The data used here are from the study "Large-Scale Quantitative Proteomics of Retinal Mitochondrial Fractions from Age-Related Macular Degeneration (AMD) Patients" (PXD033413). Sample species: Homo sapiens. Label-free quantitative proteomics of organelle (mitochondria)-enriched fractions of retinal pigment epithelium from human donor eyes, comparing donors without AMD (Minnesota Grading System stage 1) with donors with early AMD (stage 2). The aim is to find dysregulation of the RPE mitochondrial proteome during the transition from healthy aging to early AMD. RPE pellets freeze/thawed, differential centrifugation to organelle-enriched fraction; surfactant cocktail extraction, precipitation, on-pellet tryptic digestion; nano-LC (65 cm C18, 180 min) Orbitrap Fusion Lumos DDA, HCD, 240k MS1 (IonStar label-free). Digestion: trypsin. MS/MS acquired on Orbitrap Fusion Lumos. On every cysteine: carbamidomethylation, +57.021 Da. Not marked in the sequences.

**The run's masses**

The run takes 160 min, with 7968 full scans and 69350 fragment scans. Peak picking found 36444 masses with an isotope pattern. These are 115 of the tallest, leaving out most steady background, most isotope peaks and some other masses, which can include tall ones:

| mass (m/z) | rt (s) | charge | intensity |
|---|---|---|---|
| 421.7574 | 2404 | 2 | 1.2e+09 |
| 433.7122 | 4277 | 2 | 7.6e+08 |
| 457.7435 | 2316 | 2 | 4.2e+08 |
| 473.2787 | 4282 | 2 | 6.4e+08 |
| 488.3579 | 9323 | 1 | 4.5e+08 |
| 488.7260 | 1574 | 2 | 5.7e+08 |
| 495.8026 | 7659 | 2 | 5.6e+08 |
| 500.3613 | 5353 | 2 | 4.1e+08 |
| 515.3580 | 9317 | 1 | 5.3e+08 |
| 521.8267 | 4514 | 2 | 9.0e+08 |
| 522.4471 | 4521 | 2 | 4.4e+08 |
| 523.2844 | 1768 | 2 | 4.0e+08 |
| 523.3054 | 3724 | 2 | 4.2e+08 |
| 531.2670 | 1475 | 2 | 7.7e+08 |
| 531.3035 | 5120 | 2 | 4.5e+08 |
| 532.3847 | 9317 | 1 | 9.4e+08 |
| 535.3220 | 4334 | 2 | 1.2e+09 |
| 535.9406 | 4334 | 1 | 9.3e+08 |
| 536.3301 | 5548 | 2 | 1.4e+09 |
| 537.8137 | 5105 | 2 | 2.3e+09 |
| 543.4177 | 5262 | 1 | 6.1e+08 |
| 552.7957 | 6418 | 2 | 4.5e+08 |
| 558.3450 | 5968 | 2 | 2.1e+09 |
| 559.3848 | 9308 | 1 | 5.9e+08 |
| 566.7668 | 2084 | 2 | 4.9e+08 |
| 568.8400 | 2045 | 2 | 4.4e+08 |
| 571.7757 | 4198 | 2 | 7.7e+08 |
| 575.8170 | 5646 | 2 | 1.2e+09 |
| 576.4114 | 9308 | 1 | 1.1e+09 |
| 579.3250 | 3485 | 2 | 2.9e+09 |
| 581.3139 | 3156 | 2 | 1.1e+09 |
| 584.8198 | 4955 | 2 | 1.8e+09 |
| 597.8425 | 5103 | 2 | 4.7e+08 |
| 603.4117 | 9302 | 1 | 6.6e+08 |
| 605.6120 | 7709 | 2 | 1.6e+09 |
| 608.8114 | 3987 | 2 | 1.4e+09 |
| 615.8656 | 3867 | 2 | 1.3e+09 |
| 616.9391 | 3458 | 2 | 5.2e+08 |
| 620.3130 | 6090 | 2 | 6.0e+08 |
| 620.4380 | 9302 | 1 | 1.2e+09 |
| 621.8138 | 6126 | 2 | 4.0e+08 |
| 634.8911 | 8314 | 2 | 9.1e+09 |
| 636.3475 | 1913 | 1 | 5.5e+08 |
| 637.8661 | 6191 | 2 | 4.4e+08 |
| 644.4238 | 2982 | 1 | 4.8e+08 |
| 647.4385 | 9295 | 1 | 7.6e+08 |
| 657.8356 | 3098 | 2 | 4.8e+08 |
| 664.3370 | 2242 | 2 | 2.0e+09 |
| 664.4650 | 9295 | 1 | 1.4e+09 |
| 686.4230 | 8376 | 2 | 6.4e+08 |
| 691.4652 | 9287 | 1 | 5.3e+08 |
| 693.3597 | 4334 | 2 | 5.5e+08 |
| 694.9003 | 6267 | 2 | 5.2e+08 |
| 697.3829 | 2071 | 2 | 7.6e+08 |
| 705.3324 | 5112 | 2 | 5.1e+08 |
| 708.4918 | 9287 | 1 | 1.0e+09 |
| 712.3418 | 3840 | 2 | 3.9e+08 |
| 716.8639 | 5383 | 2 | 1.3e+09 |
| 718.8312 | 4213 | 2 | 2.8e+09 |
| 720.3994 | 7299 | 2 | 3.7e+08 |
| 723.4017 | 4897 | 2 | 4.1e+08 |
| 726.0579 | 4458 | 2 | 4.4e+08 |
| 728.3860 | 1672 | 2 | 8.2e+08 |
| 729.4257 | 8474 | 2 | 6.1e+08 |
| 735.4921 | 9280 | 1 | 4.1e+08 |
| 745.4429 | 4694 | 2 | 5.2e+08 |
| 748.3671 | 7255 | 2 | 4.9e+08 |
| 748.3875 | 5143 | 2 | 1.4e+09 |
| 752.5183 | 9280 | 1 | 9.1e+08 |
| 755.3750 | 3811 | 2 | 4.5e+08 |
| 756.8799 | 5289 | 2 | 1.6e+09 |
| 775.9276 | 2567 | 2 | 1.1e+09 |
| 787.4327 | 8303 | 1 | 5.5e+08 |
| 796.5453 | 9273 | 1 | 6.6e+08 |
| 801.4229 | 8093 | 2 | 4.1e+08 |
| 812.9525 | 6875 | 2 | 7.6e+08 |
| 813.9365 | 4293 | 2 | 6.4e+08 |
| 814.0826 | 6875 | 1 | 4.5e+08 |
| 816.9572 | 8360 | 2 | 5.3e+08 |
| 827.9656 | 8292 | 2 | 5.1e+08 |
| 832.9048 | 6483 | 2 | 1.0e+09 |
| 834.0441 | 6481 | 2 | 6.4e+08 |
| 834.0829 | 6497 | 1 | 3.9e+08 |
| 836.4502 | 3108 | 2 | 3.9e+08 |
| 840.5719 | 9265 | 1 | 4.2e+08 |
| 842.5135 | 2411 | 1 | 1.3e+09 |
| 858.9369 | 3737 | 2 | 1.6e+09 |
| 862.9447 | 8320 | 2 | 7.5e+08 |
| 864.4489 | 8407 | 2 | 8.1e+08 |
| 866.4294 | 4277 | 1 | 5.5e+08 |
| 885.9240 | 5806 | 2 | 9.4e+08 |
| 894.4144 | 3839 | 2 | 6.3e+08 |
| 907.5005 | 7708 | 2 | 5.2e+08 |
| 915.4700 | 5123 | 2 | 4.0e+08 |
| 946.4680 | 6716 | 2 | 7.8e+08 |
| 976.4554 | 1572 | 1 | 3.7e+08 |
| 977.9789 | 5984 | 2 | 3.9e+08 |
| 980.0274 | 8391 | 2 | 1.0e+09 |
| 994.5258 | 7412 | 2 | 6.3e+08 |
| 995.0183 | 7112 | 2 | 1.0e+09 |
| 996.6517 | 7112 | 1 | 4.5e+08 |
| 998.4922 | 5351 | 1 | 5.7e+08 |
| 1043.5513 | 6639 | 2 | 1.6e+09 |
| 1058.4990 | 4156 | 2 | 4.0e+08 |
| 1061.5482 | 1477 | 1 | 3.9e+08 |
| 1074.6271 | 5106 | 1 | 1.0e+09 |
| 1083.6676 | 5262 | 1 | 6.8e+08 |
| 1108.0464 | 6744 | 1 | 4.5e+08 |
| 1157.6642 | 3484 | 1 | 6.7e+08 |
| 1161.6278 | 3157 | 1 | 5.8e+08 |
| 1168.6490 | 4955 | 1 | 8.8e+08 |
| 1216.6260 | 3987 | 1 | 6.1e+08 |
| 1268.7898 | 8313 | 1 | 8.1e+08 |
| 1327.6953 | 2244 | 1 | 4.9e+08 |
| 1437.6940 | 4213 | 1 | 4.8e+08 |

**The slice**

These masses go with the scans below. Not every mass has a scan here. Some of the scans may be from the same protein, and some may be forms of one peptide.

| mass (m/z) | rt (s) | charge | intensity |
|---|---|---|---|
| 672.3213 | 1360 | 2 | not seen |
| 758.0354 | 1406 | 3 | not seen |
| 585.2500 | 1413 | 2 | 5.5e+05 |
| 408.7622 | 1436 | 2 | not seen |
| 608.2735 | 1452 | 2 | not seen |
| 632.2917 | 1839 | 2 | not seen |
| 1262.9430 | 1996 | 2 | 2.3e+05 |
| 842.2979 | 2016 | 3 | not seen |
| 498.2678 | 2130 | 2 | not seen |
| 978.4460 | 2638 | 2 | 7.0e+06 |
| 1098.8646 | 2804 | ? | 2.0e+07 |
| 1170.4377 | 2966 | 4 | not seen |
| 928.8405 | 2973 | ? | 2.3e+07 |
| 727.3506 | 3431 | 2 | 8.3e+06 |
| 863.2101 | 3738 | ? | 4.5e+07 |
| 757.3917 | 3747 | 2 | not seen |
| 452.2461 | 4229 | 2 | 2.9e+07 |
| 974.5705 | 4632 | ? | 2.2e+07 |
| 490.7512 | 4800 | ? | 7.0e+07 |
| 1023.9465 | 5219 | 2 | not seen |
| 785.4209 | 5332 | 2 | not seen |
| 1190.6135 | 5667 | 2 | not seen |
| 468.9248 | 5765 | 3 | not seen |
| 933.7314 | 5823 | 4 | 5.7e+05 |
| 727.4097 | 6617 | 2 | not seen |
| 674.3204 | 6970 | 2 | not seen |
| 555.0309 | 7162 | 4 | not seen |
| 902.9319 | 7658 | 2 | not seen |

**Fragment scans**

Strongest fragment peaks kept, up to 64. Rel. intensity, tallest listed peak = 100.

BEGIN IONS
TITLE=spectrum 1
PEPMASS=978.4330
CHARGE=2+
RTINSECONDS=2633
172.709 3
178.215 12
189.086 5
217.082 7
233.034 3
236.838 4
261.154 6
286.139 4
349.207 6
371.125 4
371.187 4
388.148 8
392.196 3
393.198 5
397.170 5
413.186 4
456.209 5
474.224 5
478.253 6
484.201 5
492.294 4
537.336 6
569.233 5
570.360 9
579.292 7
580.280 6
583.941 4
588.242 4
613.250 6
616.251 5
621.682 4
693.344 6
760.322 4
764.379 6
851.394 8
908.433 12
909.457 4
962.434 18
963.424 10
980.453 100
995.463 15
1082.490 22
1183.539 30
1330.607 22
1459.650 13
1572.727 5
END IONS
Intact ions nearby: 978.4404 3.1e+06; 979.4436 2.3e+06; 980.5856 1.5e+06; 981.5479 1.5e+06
Peak labels:
y13	1330.607
b2	217.082
a2	189.086
Rank 1: ESRDHNNPQEGPTSSSGR via the M+1 peak
Probability correct: 0.60
From: 2-5A-dependent ribonuclease (RNASEL, Q05823), if the peptide is right

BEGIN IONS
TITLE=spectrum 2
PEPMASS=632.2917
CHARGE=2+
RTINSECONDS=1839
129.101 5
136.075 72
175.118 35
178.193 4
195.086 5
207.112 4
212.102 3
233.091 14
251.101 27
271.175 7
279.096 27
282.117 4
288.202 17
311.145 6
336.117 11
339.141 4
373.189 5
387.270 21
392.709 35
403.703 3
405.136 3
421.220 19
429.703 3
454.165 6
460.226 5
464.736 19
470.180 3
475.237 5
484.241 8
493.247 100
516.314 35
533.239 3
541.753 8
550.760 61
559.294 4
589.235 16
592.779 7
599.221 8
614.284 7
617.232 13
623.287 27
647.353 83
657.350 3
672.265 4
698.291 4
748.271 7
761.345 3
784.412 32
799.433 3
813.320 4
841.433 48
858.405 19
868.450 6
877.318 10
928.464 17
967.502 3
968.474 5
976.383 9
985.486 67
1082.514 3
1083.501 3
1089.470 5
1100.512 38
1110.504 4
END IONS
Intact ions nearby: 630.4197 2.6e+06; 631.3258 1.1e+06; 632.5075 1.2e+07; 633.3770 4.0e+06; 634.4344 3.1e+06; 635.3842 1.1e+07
Peak labels:
y1	175.118
y2	288.202
y3	387.270
y4	516.314
y5	647.353
y6	784.412
y6²⁺	392.709
y7	841.433
y7²⁺	421.220
y8	928.464
y8²⁺	464.736
y9	985.486
y9²⁺	493.247
y10	1100.512
y10²⁺	550.760
b2	279.096
b3	336.117
b6	617.232
b7	748.271
b8	877.318
b9	976.383
b10	1089.470
y2-NH3	271.175
y9-H2O²⁺	484.241
y10-H2O²⁺	541.753
b4-H2O	405.136
b6-H2O	599.221
a2	251.101
a6	589.235
precursor-H2O²⁺	623.287
int GH	195.086
int SGH	282.117
int GSGH	339.141
Imm-Y	136.075
Rank 1: YDGSGHMEVLR
Probability correct: 0.99
From: Prolow-density lipoprotein receptor-related protein 1 (LRP1, Q07954)

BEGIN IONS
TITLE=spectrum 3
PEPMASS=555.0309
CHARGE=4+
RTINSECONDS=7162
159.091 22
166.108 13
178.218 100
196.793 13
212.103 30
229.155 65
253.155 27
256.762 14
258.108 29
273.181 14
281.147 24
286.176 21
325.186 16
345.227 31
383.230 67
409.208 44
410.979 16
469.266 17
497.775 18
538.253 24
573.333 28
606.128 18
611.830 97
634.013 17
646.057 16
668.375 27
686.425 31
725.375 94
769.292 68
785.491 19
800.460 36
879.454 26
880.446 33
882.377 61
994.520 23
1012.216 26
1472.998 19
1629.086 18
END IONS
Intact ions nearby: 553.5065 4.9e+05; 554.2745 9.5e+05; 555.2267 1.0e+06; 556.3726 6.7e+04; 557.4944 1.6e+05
Peak labels:
y3	345.227
y5	573.333
y6	686.425
y7	800.460
y8²⁺	469.266
y9²⁺	497.775
y11²⁺	611.830
y12²⁺	668.375
b7	769.292
b8	882.377
Rank 1: VHNGMDDLILDGHNILDGLR
Probability correct: 0.90
From: Golgi SNAP receptor complex member 2 (GOSR2, O14653)

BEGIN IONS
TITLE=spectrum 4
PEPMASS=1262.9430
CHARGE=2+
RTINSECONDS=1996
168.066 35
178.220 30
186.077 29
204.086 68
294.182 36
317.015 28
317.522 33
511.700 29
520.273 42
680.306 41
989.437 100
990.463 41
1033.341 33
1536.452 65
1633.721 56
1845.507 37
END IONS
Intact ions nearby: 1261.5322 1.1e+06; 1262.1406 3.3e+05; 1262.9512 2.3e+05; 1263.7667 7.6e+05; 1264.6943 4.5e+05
Peak labels:
y2	294.182
y4	520.273
y5	680.306
y8	989.437
b13	1536.452
Rank 1: CDTEDDCGDHSDEPPDCPEFK
Probability correct: 0.60
From: Prolow-density lipoprotein receptor-related protein 1 (LRP1, Q07954), if the peptide is right

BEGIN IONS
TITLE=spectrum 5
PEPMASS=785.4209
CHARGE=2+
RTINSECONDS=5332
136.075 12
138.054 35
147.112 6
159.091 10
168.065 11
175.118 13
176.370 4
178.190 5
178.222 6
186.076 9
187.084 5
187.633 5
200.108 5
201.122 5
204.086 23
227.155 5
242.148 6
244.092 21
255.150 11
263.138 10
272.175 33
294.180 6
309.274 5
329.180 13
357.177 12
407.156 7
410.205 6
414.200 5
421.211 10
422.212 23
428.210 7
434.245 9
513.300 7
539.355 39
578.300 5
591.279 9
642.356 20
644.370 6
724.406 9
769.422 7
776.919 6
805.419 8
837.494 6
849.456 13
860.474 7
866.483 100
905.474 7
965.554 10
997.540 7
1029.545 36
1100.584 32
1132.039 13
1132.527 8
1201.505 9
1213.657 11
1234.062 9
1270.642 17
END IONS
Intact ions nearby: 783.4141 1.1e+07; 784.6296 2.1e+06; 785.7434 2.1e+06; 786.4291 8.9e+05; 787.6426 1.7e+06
Peak labels:
y1	175.118
y8	769.422
y9	866.483
y10	1029.545
y11	1100.584
y12	1213.657
b3	244.092
b4	357.177
b10	997.540
y9-NH3	849.456
a4	329.180
precursor-NH3²⁺	776.919
int PPV	294.180
Imm-Y	136.075
Rank 1: GADILAYPPVVAGGNR
Probability correct: 0.99
From: Xaa-Pro aminopeptidase 3 (XPNPEP3, Q9NQH7)

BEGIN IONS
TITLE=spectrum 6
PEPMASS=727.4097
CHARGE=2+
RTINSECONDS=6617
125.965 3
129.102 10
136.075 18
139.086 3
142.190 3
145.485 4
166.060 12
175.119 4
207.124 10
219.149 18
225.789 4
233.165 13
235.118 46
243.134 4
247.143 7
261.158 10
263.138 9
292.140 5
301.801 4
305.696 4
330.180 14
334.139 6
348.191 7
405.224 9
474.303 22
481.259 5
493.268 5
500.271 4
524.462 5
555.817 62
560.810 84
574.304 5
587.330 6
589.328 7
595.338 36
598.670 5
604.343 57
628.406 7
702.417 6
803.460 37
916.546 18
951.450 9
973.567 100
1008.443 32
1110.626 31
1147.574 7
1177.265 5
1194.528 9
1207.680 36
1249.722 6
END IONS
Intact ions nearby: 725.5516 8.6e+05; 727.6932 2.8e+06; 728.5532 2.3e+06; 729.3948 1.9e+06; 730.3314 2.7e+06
Peak labels:
y1	175.119
y4	474.303
y5	589.328
y6	702.417
y7	803.460
y8	916.546
y9	973.567
y10	1110.626
y10²⁺	555.817
y11	1207.680
y11²⁺	604.343
b2	247.143
b4	481.259
y11-H2O²⁺	595.338
a2	219.149
int PH-CO	207.124
int PH	235.118
int PHG	292.140
int PHGI	405.224
Rank 1: VFPHGITLDLVSR
Probability correct: 0.99
From: Prolow-density lipoprotein receptor-related protein 1 (LRP1, Q07954)

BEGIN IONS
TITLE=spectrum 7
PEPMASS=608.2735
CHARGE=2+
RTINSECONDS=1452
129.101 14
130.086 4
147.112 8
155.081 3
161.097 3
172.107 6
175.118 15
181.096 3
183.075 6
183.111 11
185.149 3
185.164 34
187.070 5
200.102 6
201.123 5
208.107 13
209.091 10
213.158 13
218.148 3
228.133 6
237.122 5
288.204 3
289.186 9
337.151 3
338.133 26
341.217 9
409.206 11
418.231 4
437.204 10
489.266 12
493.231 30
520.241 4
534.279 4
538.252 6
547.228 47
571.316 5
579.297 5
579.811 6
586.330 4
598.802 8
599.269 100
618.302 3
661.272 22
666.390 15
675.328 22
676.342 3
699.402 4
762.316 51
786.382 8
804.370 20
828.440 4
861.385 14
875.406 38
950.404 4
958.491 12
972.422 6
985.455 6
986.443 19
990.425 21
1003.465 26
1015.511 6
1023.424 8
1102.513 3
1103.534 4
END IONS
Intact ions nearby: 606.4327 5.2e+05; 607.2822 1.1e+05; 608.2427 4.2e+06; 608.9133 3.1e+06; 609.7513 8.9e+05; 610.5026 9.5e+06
Peak labels:
y1	175.118
y4	547.228
y5	661.272
y6	762.316
y7	861.385
y8	990.425
y8-H2O	972.422
b2-H2O	208.107
b2-NH3	209.091
b3-H2O	337.151
b3-NH3	338.133
b4-NH3	437.204
b5-NH3	538.252
b9-H2O	1023.424
precursor-H2O²⁺	599.269
int VT-H2O	183.111
int VT	201.123
Rank 1: QPEVTNPCDR
Probability correct: 0.99
From: Prolow-density lipoprotein receptor-related protein 1 (LRP1, Q07954)
Probably co-isolated: IVQAEGEAEAAK, 2+, precursor 608.31. Ions: y1 147.112, b2 213.158, y2 218.148, y3 289.186, b3 341.217, y4 418.231, y5 489.266, y6 618.302, y7 675.328, y8 804.370, y9 875.406, y10 1003.465

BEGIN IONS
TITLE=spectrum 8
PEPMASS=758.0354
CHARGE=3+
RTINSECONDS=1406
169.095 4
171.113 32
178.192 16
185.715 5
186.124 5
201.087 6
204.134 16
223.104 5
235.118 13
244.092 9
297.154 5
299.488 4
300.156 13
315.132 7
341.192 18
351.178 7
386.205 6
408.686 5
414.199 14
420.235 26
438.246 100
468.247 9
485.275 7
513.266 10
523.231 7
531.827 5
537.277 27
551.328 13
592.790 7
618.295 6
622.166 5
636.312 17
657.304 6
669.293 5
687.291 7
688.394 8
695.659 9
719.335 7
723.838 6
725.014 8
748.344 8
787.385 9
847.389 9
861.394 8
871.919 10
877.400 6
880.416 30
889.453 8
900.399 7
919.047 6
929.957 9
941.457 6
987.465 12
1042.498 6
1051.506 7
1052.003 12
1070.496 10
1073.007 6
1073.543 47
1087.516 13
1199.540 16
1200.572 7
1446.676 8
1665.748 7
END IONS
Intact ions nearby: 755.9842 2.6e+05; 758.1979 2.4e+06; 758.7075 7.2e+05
Peak labels:
y2	204.134
y3	341.192
y4	438.246
y5	551.328
y6	688.394
y8	889.453
y10	1073.543
y10²⁺	537.277
y14²⁺	787.385
y16²⁺	880.416
y17²⁺	929.957
y19²⁺	1051.506
y20³⁺	725.014
b2	171.113
b3	300.156
b4	414.199
b5	513.266
b9	941.457
b10	1070.496
b11	1199.540
b16²⁺	861.394
y2-H2O	186.124
y4-H2O	420.235
y11-H2O²⁺	592.790
y12-H2O²⁺	657.304
y16-NH3²⁺	871.919
y19-H2O²⁺	1042.498
a4	386.205
a5	485.275
int AE	201.087
int PH	235.118
int EN	244.092
int AEN	315.132
int PSSNHI	636.312
y19²⁺ M+1	1052.003
Rank 1: VAENVADKNEEPSSNHIPHGK
Probability correct: 0.99
From: Protein GOLM2 (GOLM2, Q6P4E1)

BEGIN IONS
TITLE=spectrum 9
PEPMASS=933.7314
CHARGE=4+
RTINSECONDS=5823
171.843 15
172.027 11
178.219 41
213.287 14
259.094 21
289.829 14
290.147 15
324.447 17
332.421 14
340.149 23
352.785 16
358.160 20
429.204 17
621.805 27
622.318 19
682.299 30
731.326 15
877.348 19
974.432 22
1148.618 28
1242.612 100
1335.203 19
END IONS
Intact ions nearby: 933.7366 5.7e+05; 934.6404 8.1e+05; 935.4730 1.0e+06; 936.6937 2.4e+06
Peak labels:
y2	290.147
y6	731.326
y11	1242.612
y11²⁺	621.805
b2	259.094
b3	358.160
b4	429.204
b3-H2O	340.149
Rank 1: EEVAILDDNLVKGPEELPTGNKKPPGFLPTNEDR
Probability correct: 0.60
From: Sodium/iodide cotransporter (SLC5A5, Q92911), if the peptide is right

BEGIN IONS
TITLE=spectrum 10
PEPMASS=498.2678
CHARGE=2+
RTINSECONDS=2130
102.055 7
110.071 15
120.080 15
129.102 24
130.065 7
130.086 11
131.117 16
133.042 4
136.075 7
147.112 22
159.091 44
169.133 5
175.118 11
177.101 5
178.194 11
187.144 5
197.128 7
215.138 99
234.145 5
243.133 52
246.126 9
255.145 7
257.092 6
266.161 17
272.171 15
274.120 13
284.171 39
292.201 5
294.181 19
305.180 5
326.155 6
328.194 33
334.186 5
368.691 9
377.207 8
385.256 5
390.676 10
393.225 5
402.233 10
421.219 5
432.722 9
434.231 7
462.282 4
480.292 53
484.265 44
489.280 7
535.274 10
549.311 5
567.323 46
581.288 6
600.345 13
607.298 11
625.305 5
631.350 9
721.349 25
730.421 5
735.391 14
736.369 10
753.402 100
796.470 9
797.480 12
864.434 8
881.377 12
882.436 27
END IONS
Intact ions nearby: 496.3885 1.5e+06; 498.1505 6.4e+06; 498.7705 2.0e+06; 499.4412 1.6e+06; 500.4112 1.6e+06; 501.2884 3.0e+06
Peak labels:
y1	147.112
y2	284.171
y4	480.292
y5	567.323
y6	753.402
y6²⁺	377.207
y7	882.436
b2	243.133
y1-H2O	129.102
y1-NH3	130.086
y2-H2O	266.161
y4-H2O	462.282
y5-H2O	549.311
y6-H2O	735.391
y6-NH3	736.369
y6-NH3²⁺	368.691
y7-H2O	864.434
y7-H2O²⁺	432.722
a2	215.138
int PV-CO	169.133
int PV	197.128
int WS	274.120
int PVH	334.186
int SPVH	421.219
Imm-E	102.055
Imm-H	110.071
Imm-W	159.091
Rank 1: LEWSPVHK
Probability correct: 0.99
From: V-type proton ATPase subunit H (ATP6V1H, Q9UI12)

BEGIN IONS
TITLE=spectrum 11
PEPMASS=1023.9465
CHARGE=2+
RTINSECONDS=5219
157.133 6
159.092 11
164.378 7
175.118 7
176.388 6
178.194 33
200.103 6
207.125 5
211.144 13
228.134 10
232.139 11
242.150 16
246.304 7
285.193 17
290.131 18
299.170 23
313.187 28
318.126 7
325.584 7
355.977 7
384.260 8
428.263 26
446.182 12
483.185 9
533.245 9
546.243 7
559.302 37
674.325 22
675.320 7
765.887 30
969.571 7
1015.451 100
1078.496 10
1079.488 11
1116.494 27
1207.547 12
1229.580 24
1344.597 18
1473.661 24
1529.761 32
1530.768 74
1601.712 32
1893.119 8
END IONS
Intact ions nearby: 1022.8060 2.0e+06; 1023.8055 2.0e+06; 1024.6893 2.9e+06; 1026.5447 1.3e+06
Peak labels:
y1	175.118
y2	232.139
y4	428.263
y5	559.302
y6	674.325
y9	1015.451
y10	1116.494
y11	1229.580
y12	1344.597
y13	1473.661
y15	1601.712
b2	318.126
b3	446.182
a2	290.131
Imm-W	159.092
Rank 1: WMQGAEDLTPEDDMPVGR
Probability correct: 0.99
From: Receptor-type tyrosine-protein phosphatase S (PTPRS, Q13332)

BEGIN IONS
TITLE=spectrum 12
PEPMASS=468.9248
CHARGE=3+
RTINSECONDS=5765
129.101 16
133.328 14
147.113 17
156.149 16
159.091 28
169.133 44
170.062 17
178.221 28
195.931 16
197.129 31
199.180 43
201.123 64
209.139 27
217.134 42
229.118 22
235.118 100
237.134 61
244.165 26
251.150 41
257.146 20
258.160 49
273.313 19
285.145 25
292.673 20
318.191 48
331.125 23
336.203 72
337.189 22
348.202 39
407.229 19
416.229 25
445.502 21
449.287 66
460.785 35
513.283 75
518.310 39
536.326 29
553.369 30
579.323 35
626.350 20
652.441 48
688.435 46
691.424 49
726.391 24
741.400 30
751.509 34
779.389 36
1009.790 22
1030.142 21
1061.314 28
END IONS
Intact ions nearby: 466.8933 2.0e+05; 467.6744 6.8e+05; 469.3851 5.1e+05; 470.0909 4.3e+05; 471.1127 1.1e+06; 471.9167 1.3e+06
Peak labels:
y3	416.229
y4	513.283
y4²⁺	257.146
y6	741.400
b2	237.134
b3	336.203
b4	449.287
b5	536.326
b3-H2O	318.191
b5-H2O	518.310
a2	209.139
int SQD	331.125
int IPH	348.202
Rank 1: HVVLSQDIPHIF
Probability correct: 0.99
From: Prolow-density lipoprotein receptor-related protein 1 (LRP1, Q07954)

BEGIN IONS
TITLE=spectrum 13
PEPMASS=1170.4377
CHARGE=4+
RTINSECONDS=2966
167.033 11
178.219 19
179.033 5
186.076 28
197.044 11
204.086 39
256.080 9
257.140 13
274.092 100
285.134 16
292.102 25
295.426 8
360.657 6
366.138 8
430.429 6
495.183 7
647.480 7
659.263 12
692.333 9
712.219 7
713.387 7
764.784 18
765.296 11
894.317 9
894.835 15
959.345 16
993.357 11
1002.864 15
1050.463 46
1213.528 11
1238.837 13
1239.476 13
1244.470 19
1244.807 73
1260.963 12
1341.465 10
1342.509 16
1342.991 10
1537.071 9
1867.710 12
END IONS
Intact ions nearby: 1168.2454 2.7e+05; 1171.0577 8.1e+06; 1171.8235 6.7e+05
Peak labels: none
Rank 1: no reliable match

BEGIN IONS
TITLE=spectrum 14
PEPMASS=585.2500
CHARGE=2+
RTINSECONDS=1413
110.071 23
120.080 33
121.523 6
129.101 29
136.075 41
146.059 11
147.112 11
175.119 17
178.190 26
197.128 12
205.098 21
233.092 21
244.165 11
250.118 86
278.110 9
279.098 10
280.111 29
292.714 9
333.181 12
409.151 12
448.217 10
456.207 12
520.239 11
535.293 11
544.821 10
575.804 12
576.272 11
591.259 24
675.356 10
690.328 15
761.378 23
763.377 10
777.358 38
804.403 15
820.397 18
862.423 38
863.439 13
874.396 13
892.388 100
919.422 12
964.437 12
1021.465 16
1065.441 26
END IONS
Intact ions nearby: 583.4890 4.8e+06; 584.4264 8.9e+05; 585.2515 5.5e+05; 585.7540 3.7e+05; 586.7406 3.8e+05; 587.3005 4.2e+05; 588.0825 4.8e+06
Peak labels:
y1	147.112
y5	591.259
y6	690.328
y7	777.358
y8	892.388
b2	278.110
y1-H2O	129.101
a2	250.118
Imm-Y	136.075
Rank 1: NYDSVEEGEK
Probability correct: 0.99
From: Peroxisomal multifunctional enzyme type 2 (HSD17B4, P51659)

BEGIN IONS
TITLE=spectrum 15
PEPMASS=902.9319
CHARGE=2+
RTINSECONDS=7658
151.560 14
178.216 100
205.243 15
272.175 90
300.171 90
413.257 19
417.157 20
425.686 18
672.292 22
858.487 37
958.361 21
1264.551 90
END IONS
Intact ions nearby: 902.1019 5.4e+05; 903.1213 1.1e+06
Peak labels:
y11	1264.551
b2	300.171
b3	413.257
a2	272.175
Rank 1: WILQPCSLDDMDALK
Probability correct: 0.60
From: ADP-ribosylation factor-like protein 15 (ARL15, Q9NXU5), if the peptide is right

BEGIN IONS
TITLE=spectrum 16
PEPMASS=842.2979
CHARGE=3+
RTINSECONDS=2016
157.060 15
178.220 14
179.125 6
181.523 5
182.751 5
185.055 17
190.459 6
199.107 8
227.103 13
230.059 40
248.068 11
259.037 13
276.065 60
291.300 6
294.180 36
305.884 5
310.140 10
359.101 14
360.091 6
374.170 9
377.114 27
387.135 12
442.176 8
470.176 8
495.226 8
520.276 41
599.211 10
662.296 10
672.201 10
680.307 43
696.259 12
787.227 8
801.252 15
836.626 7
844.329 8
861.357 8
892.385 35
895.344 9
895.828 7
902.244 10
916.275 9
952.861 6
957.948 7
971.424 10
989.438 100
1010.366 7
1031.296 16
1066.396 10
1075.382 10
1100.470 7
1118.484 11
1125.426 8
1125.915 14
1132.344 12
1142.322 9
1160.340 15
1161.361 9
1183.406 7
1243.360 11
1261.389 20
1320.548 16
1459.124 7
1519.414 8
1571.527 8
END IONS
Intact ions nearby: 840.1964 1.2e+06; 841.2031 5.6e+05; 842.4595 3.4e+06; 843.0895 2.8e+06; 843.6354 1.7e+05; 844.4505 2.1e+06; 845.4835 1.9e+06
Peak labels:
y2	294.180
y4	520.276
y5	680.307
y7	892.385
y8	989.438
y8²⁺	495.226
y9	1118.484
y11	1320.548
y15²⁺	895.344
y16²⁺	952.861
y17²⁺	1010.366
y19²⁺	1125.426
b2	276.065
b3	377.114
y5-H2O	662.296
y8-H2O	971.424
y9-H2O	1100.470
y18-NH3²⁺	1066.396
b3-H2O	359.101
a2	248.068
precursor-NH3³⁺	836.626
int EP-CO	199.107
int EP	227.103
int PPD	310.140
int PEF	374.170
int CPE	387.135
int PDCPE	599.211
Rank 1: CDTEDDCGDHSDEPPDCPEFK
Probability correct: 0.99
From: Prolow-density lipoprotein receptor-related protein 1 (LRP1, Q07954)

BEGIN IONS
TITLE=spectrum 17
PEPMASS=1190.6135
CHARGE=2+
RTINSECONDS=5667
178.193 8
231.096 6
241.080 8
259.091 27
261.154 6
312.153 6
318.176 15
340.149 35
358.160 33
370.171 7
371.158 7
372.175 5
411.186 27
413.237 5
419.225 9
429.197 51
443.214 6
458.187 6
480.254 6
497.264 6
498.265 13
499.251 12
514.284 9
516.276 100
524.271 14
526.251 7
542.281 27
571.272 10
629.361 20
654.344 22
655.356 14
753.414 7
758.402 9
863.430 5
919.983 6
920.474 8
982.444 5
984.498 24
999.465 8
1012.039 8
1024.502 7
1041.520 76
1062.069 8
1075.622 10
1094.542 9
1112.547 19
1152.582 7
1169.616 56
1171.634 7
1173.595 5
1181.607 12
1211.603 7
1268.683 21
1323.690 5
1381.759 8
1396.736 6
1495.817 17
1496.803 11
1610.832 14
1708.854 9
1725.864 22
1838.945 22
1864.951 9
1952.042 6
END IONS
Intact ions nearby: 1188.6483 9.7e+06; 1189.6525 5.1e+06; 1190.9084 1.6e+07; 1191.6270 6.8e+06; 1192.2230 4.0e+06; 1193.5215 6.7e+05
Peak labels:
y2	261.154
y3	318.176
y4	419.225
y5	516.276
y6	629.361
y7	758.402
y9	984.498
y10	1041.520
y11	1169.616
y12	1268.683
y13	1381.759
y14	1495.817
y15	1610.832
y16	1725.864
y16²⁺	863.430
y17	1838.945
y17²⁺	919.983
y18	1952.042
y19²⁺	1012.039
b2	259.091
b3	358.160
b4	429.197
b5	542.281
b9	999.465
b10	1112.547
b11	1211.603
b13	1396.736
b17	1864.951
y5-H2O	498.265
y5-NH3	499.251
y10-NH3	1024.502
y11-NH3	1152.582
y16-NH3	1708.854
b2-H2O	241.080
b3-H2O	340.149
b4-H2O	411.186
b5-H2O	524.271
b9-NH3	982.444
b10-H2O	1094.542
a2	231.096
a5	514.284
precursor-H2O²⁺	1181.607
int PTGN	370.171
int EEL	372.175
int EVAI	413.237
int LDDN	458.187
Rank 1: EEVAILDDNLVKGPEELPTGNK
Probability correct: 0.99
From: Sodium/iodide cotransporter (SLC5A5, Q92911)

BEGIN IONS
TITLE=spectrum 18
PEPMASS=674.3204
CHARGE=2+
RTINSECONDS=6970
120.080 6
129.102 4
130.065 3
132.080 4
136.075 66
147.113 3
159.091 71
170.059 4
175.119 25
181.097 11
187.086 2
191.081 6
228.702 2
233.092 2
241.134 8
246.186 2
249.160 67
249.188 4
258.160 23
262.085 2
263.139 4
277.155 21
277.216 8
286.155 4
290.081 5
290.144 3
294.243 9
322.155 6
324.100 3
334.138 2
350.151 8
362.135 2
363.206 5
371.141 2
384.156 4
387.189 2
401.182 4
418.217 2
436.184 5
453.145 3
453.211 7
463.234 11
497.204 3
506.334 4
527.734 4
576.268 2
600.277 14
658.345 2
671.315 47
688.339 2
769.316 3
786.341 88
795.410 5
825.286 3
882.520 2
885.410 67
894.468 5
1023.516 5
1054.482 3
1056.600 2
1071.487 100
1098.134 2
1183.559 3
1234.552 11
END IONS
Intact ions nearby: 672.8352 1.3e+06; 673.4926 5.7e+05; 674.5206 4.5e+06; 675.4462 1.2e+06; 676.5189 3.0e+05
Peak labels:
y1	175.119
y2	290.144
y3	453.211
y4	600.277
y5	671.315
y6	786.341
y7	885.410
y8	1071.487
y9	1234.552
b2	277.155
b3	463.234
y3-NH3	436.184
y6-NH3	769.316
y8-NH3²⁺	527.734
a2	249.160
int WV-CO	258.160
int WV	286.155
int YW-CO	322.155
int DAF	334.138
int YW	350.151
int WVD	401.182
int DAFY	497.204
Imm-F	120.080
Imm-Y	136.075
Imm-W	159.091
Rank 1: LYWVDAFYDR
Probability correct: 0.99
From: Prolow-density lipoprotein receptor-related protein 1 (LRP1, Q07954)

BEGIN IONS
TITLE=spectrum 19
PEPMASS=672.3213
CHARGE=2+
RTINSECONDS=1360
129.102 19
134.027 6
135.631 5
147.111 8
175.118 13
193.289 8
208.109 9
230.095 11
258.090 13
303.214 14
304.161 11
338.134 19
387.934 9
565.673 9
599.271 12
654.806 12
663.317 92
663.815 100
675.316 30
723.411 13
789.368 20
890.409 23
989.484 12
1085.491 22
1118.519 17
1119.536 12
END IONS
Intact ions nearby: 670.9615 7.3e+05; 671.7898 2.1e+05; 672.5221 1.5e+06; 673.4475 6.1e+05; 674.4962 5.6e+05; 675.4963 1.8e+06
Against scan 7, this peptide measures about 128.10 Da heavier. Shifted by that mass: that scan's y1 to 303.214 (y2 here), y4 to 675.316 (y5 here), y5 to 789.368 (y6 here), y6 to 890.409 (y7 here), y7 to 989.484 (y8 here).
Peak labels:
y1	147.111
y2	303.214
y5	675.316
y6	789.368
y7	890.409
y8	989.484
y9	1118.519
b10²⁺	599.271
y1-H2O	129.102
b2-H2O	208.109
b3-NH3	338.134
precursor-H2O²⁺	663.317
precursor-NH3²⁺	663.815
int PC-CO	230.095
int PC	258.090
Rank 1: QPEVTNPCDRK
Probability correct: 0.99
From: Prolow-density lipoprotein receptor-related protein 1 (LRP1, Q07954)

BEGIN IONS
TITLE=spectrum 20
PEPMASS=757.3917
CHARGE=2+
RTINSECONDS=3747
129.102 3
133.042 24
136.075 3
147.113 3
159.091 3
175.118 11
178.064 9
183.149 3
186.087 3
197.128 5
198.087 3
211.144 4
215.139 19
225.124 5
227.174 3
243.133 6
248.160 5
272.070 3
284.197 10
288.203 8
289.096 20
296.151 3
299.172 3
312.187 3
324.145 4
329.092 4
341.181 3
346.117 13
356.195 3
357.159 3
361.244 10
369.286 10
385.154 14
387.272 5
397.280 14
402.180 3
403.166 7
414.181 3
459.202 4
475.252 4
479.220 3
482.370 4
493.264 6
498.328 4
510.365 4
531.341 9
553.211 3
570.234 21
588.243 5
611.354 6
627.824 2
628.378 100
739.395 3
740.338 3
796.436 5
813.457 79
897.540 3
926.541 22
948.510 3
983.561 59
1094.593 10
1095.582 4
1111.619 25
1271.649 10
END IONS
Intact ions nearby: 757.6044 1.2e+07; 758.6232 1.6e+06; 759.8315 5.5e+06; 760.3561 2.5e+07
Peak labels:
y1	175.118
y2	288.203
y3	387.272
y6	628.378
y8	813.457
y9	926.541
y10	983.561
y11	1111.619
y12	1271.649
b2	243.133
b3	403.166
b5	588.243
y6-NH3	611.354
y8-NH3	796.436
y11-NH3	1094.593
b2-H2O	225.124
b3-H2O	385.154
b5-H2O	570.234
b7-H2O	740.338
a2	215.139
int QG	186.087
int CQ	289.096
int QGL	299.172
int PGSV	341.181
int CQG	346.117
int QGLG	356.195
int LCQ	402.180
int LCQG	459.202
Imm-C(cam)	133.042
Rank 1: ELCQGLGQPGSVLR
Probability correct: 0.99
From: Ribonuclease inhibitor (RNH1, P13489)

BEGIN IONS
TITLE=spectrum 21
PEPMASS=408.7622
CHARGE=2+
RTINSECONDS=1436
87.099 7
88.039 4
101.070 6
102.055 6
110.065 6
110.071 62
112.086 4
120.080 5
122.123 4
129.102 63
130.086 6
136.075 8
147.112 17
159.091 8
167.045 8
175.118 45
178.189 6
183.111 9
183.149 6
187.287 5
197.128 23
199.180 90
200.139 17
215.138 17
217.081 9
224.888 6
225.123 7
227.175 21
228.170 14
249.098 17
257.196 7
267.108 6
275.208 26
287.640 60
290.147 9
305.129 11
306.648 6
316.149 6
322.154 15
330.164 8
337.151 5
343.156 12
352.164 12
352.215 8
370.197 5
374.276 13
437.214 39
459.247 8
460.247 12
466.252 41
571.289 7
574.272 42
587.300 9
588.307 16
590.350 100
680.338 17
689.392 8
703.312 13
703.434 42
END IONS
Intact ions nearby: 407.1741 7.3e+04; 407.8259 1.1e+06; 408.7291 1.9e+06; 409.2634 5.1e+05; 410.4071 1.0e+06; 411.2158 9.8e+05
Peak labels:
y1	147.112
y2	275.208
y3	374.276
y5	590.350
y6	703.434
b2	227.175
y1-H2O	129.102
y1-NH3	130.086
y2-H2O	257.196
a2	199.180
int SEV	316.149
int LSE	330.164
Imm-E	102.055
Rank 1: LLSEVKK
Probability correct: 0.80
From: Alpha-centractin (ACTR1A, P61163) (or a close relative), if the peptide is right

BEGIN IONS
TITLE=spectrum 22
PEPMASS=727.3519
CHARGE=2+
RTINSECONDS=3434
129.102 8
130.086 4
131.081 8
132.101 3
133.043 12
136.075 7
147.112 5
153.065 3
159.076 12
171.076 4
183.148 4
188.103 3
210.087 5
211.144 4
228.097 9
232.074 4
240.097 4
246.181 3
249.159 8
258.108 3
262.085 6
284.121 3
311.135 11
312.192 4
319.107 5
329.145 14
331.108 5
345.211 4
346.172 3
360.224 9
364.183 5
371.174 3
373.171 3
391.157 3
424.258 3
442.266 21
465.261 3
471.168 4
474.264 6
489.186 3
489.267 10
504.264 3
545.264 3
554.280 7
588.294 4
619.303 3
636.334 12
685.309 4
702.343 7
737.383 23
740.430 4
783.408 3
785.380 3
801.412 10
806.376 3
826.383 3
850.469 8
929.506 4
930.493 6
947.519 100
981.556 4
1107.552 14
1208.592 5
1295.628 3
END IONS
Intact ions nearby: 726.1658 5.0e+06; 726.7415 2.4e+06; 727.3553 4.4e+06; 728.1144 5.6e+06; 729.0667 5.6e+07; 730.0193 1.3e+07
Peak labels:
y1	147.112
y2	246.181
y3	360.224
y4	489.267
y5	636.334
y6	737.383
y7	850.469
y8	947.519
y8²⁺	474.264
y9	1107.552
y9²⁺	554.280
y10	1208.592
y11	1295.628
b2	159.076
y1-H2O	129.102
y1-NH3	130.086
y5-NH3	619.303
y8-H2O	929.506
y8-NH3	930.493
y8-H2O²⁺	465.261
b3-H2O	228.097
b4-H2O	329.145
a2	131.081
int PL-CO	183.148
int PL	211.144
int TC	262.085
int PLT	312.192
int CPL	371.174
int PLTFEN	702.343
Imm-C(cam)	133.043
Rank 1: ASSTCPLTFENVK
Probability correct: 0.99
From: Short/branched chain specific acyl-CoA dehydrogenase, mitochondrial (ACADSB, P45954)

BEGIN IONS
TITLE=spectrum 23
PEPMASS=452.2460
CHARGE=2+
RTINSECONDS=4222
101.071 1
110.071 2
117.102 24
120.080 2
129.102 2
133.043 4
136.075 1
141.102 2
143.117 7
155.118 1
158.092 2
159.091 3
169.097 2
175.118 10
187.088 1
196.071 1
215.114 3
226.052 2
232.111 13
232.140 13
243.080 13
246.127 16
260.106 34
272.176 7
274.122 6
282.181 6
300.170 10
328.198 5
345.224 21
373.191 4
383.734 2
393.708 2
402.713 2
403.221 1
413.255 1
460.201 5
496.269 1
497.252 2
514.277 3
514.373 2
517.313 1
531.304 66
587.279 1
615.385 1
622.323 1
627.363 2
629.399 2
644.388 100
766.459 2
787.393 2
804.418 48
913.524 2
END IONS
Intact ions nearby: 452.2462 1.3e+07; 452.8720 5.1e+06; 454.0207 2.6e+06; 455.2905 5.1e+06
Peak labels:
y1	175.118
y2	232.140
y3	345.224
y4	531.304
y5	644.388
y6	804.418
y6²⁺	402.713
b2	260.106
b3	373.191
y1-NH3	158.092
y2-NH3	215.114
y3-NH3	328.198
y4-NH3	514.277
y5-NH3	627.363
y6-NH3	787.393
a2	232.111
int CL-CO	246.127
int LW-CO	272.176
int CL	274.122
int LW	300.170
int LWI	413.255
int CLW	460.201
Imm-C(cam)	133.043
Imm-W	159.091
Rank 1: VCLWIGR
Probability correct: 0.99
From: Prolow-density lipoprotein receptor-related protein 1 (LRP1, Q07954)

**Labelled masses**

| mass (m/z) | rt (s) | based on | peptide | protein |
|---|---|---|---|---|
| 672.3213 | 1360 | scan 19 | QPEVTNPCDRK | LRP1 |
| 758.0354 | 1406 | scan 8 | VAENVADKNEEPSSNHIPHGK | GOLM2 |
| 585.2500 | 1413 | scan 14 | NYDSVEEGEK | HSD17B4 |
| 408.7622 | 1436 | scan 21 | LLSEVKK (uncertain) | ACTR1A (or a close relative), if the peptide is right |
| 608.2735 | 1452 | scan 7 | QPEVTNPCDR | LRP1 |
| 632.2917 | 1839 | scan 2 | YDGSGHMEVLR | LRP1 |
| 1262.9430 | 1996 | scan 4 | CDTEDDCGDHSDEPPDCPEFK (uncertain) | LRP1, if the peptide is right |
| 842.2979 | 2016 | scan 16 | CDTEDDCGDHSDEPPDCPEFK | LRP1 |
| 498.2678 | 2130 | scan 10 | LEWSPVHK | ATP6V1H |
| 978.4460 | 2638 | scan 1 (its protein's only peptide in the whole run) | ESRDHNNPQEGPTSSSGR via the M+1 peak (uncertain) | RNASEL, if the peptide is right (rests on one peptide) |
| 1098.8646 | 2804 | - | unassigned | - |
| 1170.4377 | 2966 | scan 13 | unassigned | - |
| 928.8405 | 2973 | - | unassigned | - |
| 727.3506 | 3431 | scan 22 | ASSTCPLTFENVK | ACADSB |
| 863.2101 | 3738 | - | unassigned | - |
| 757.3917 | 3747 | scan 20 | ELCQGLGQPGSVLR | RNH1 |
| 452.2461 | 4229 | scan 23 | VCLWIGR | LRP1 |
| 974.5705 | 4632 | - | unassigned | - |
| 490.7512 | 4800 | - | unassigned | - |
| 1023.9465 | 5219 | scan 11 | WMQGAEDLTPEDDMPVGR | PTPRS |
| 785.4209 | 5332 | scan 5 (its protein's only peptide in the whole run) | GADILAYPPVVAGGNR | XPNPEP3 (rests on one peptide) |
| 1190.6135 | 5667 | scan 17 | EEVAILDDNLVKGPEELPTGNK | SLC5A5 |
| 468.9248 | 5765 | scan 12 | HVVLSQDIPHIF | LRP1 |
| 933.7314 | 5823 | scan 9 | EEVAILDDNLVKGPEELPTGNKKPPGFLPTNEDR (uncertain) | SLC5A5, if the peptide is right |
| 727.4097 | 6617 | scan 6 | VFPHGITLDLVSR | LRP1 |
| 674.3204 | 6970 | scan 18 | LYWVDAFYDR | LRP1 |
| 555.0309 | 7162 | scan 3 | VHNGMDDLILDGHNILDGLR | GOSR2 |
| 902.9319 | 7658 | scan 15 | WILQPCSLDDMDALK (uncertain) | ARL15, if the peptide is right |

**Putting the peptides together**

- Scans 2, 6, 7, 12, 16, 18, 19 and 23: 8 peptides of Prolow-density lipoprotein receptor-related protein 1 (LRP1, Q07954). These scans cover residues 367-379, 713-722, 1463-1473, 3224-3235, 3353-3373, 3708-3714 and 4144-4154 of its 4544 residues. Scan 4 may belong here too.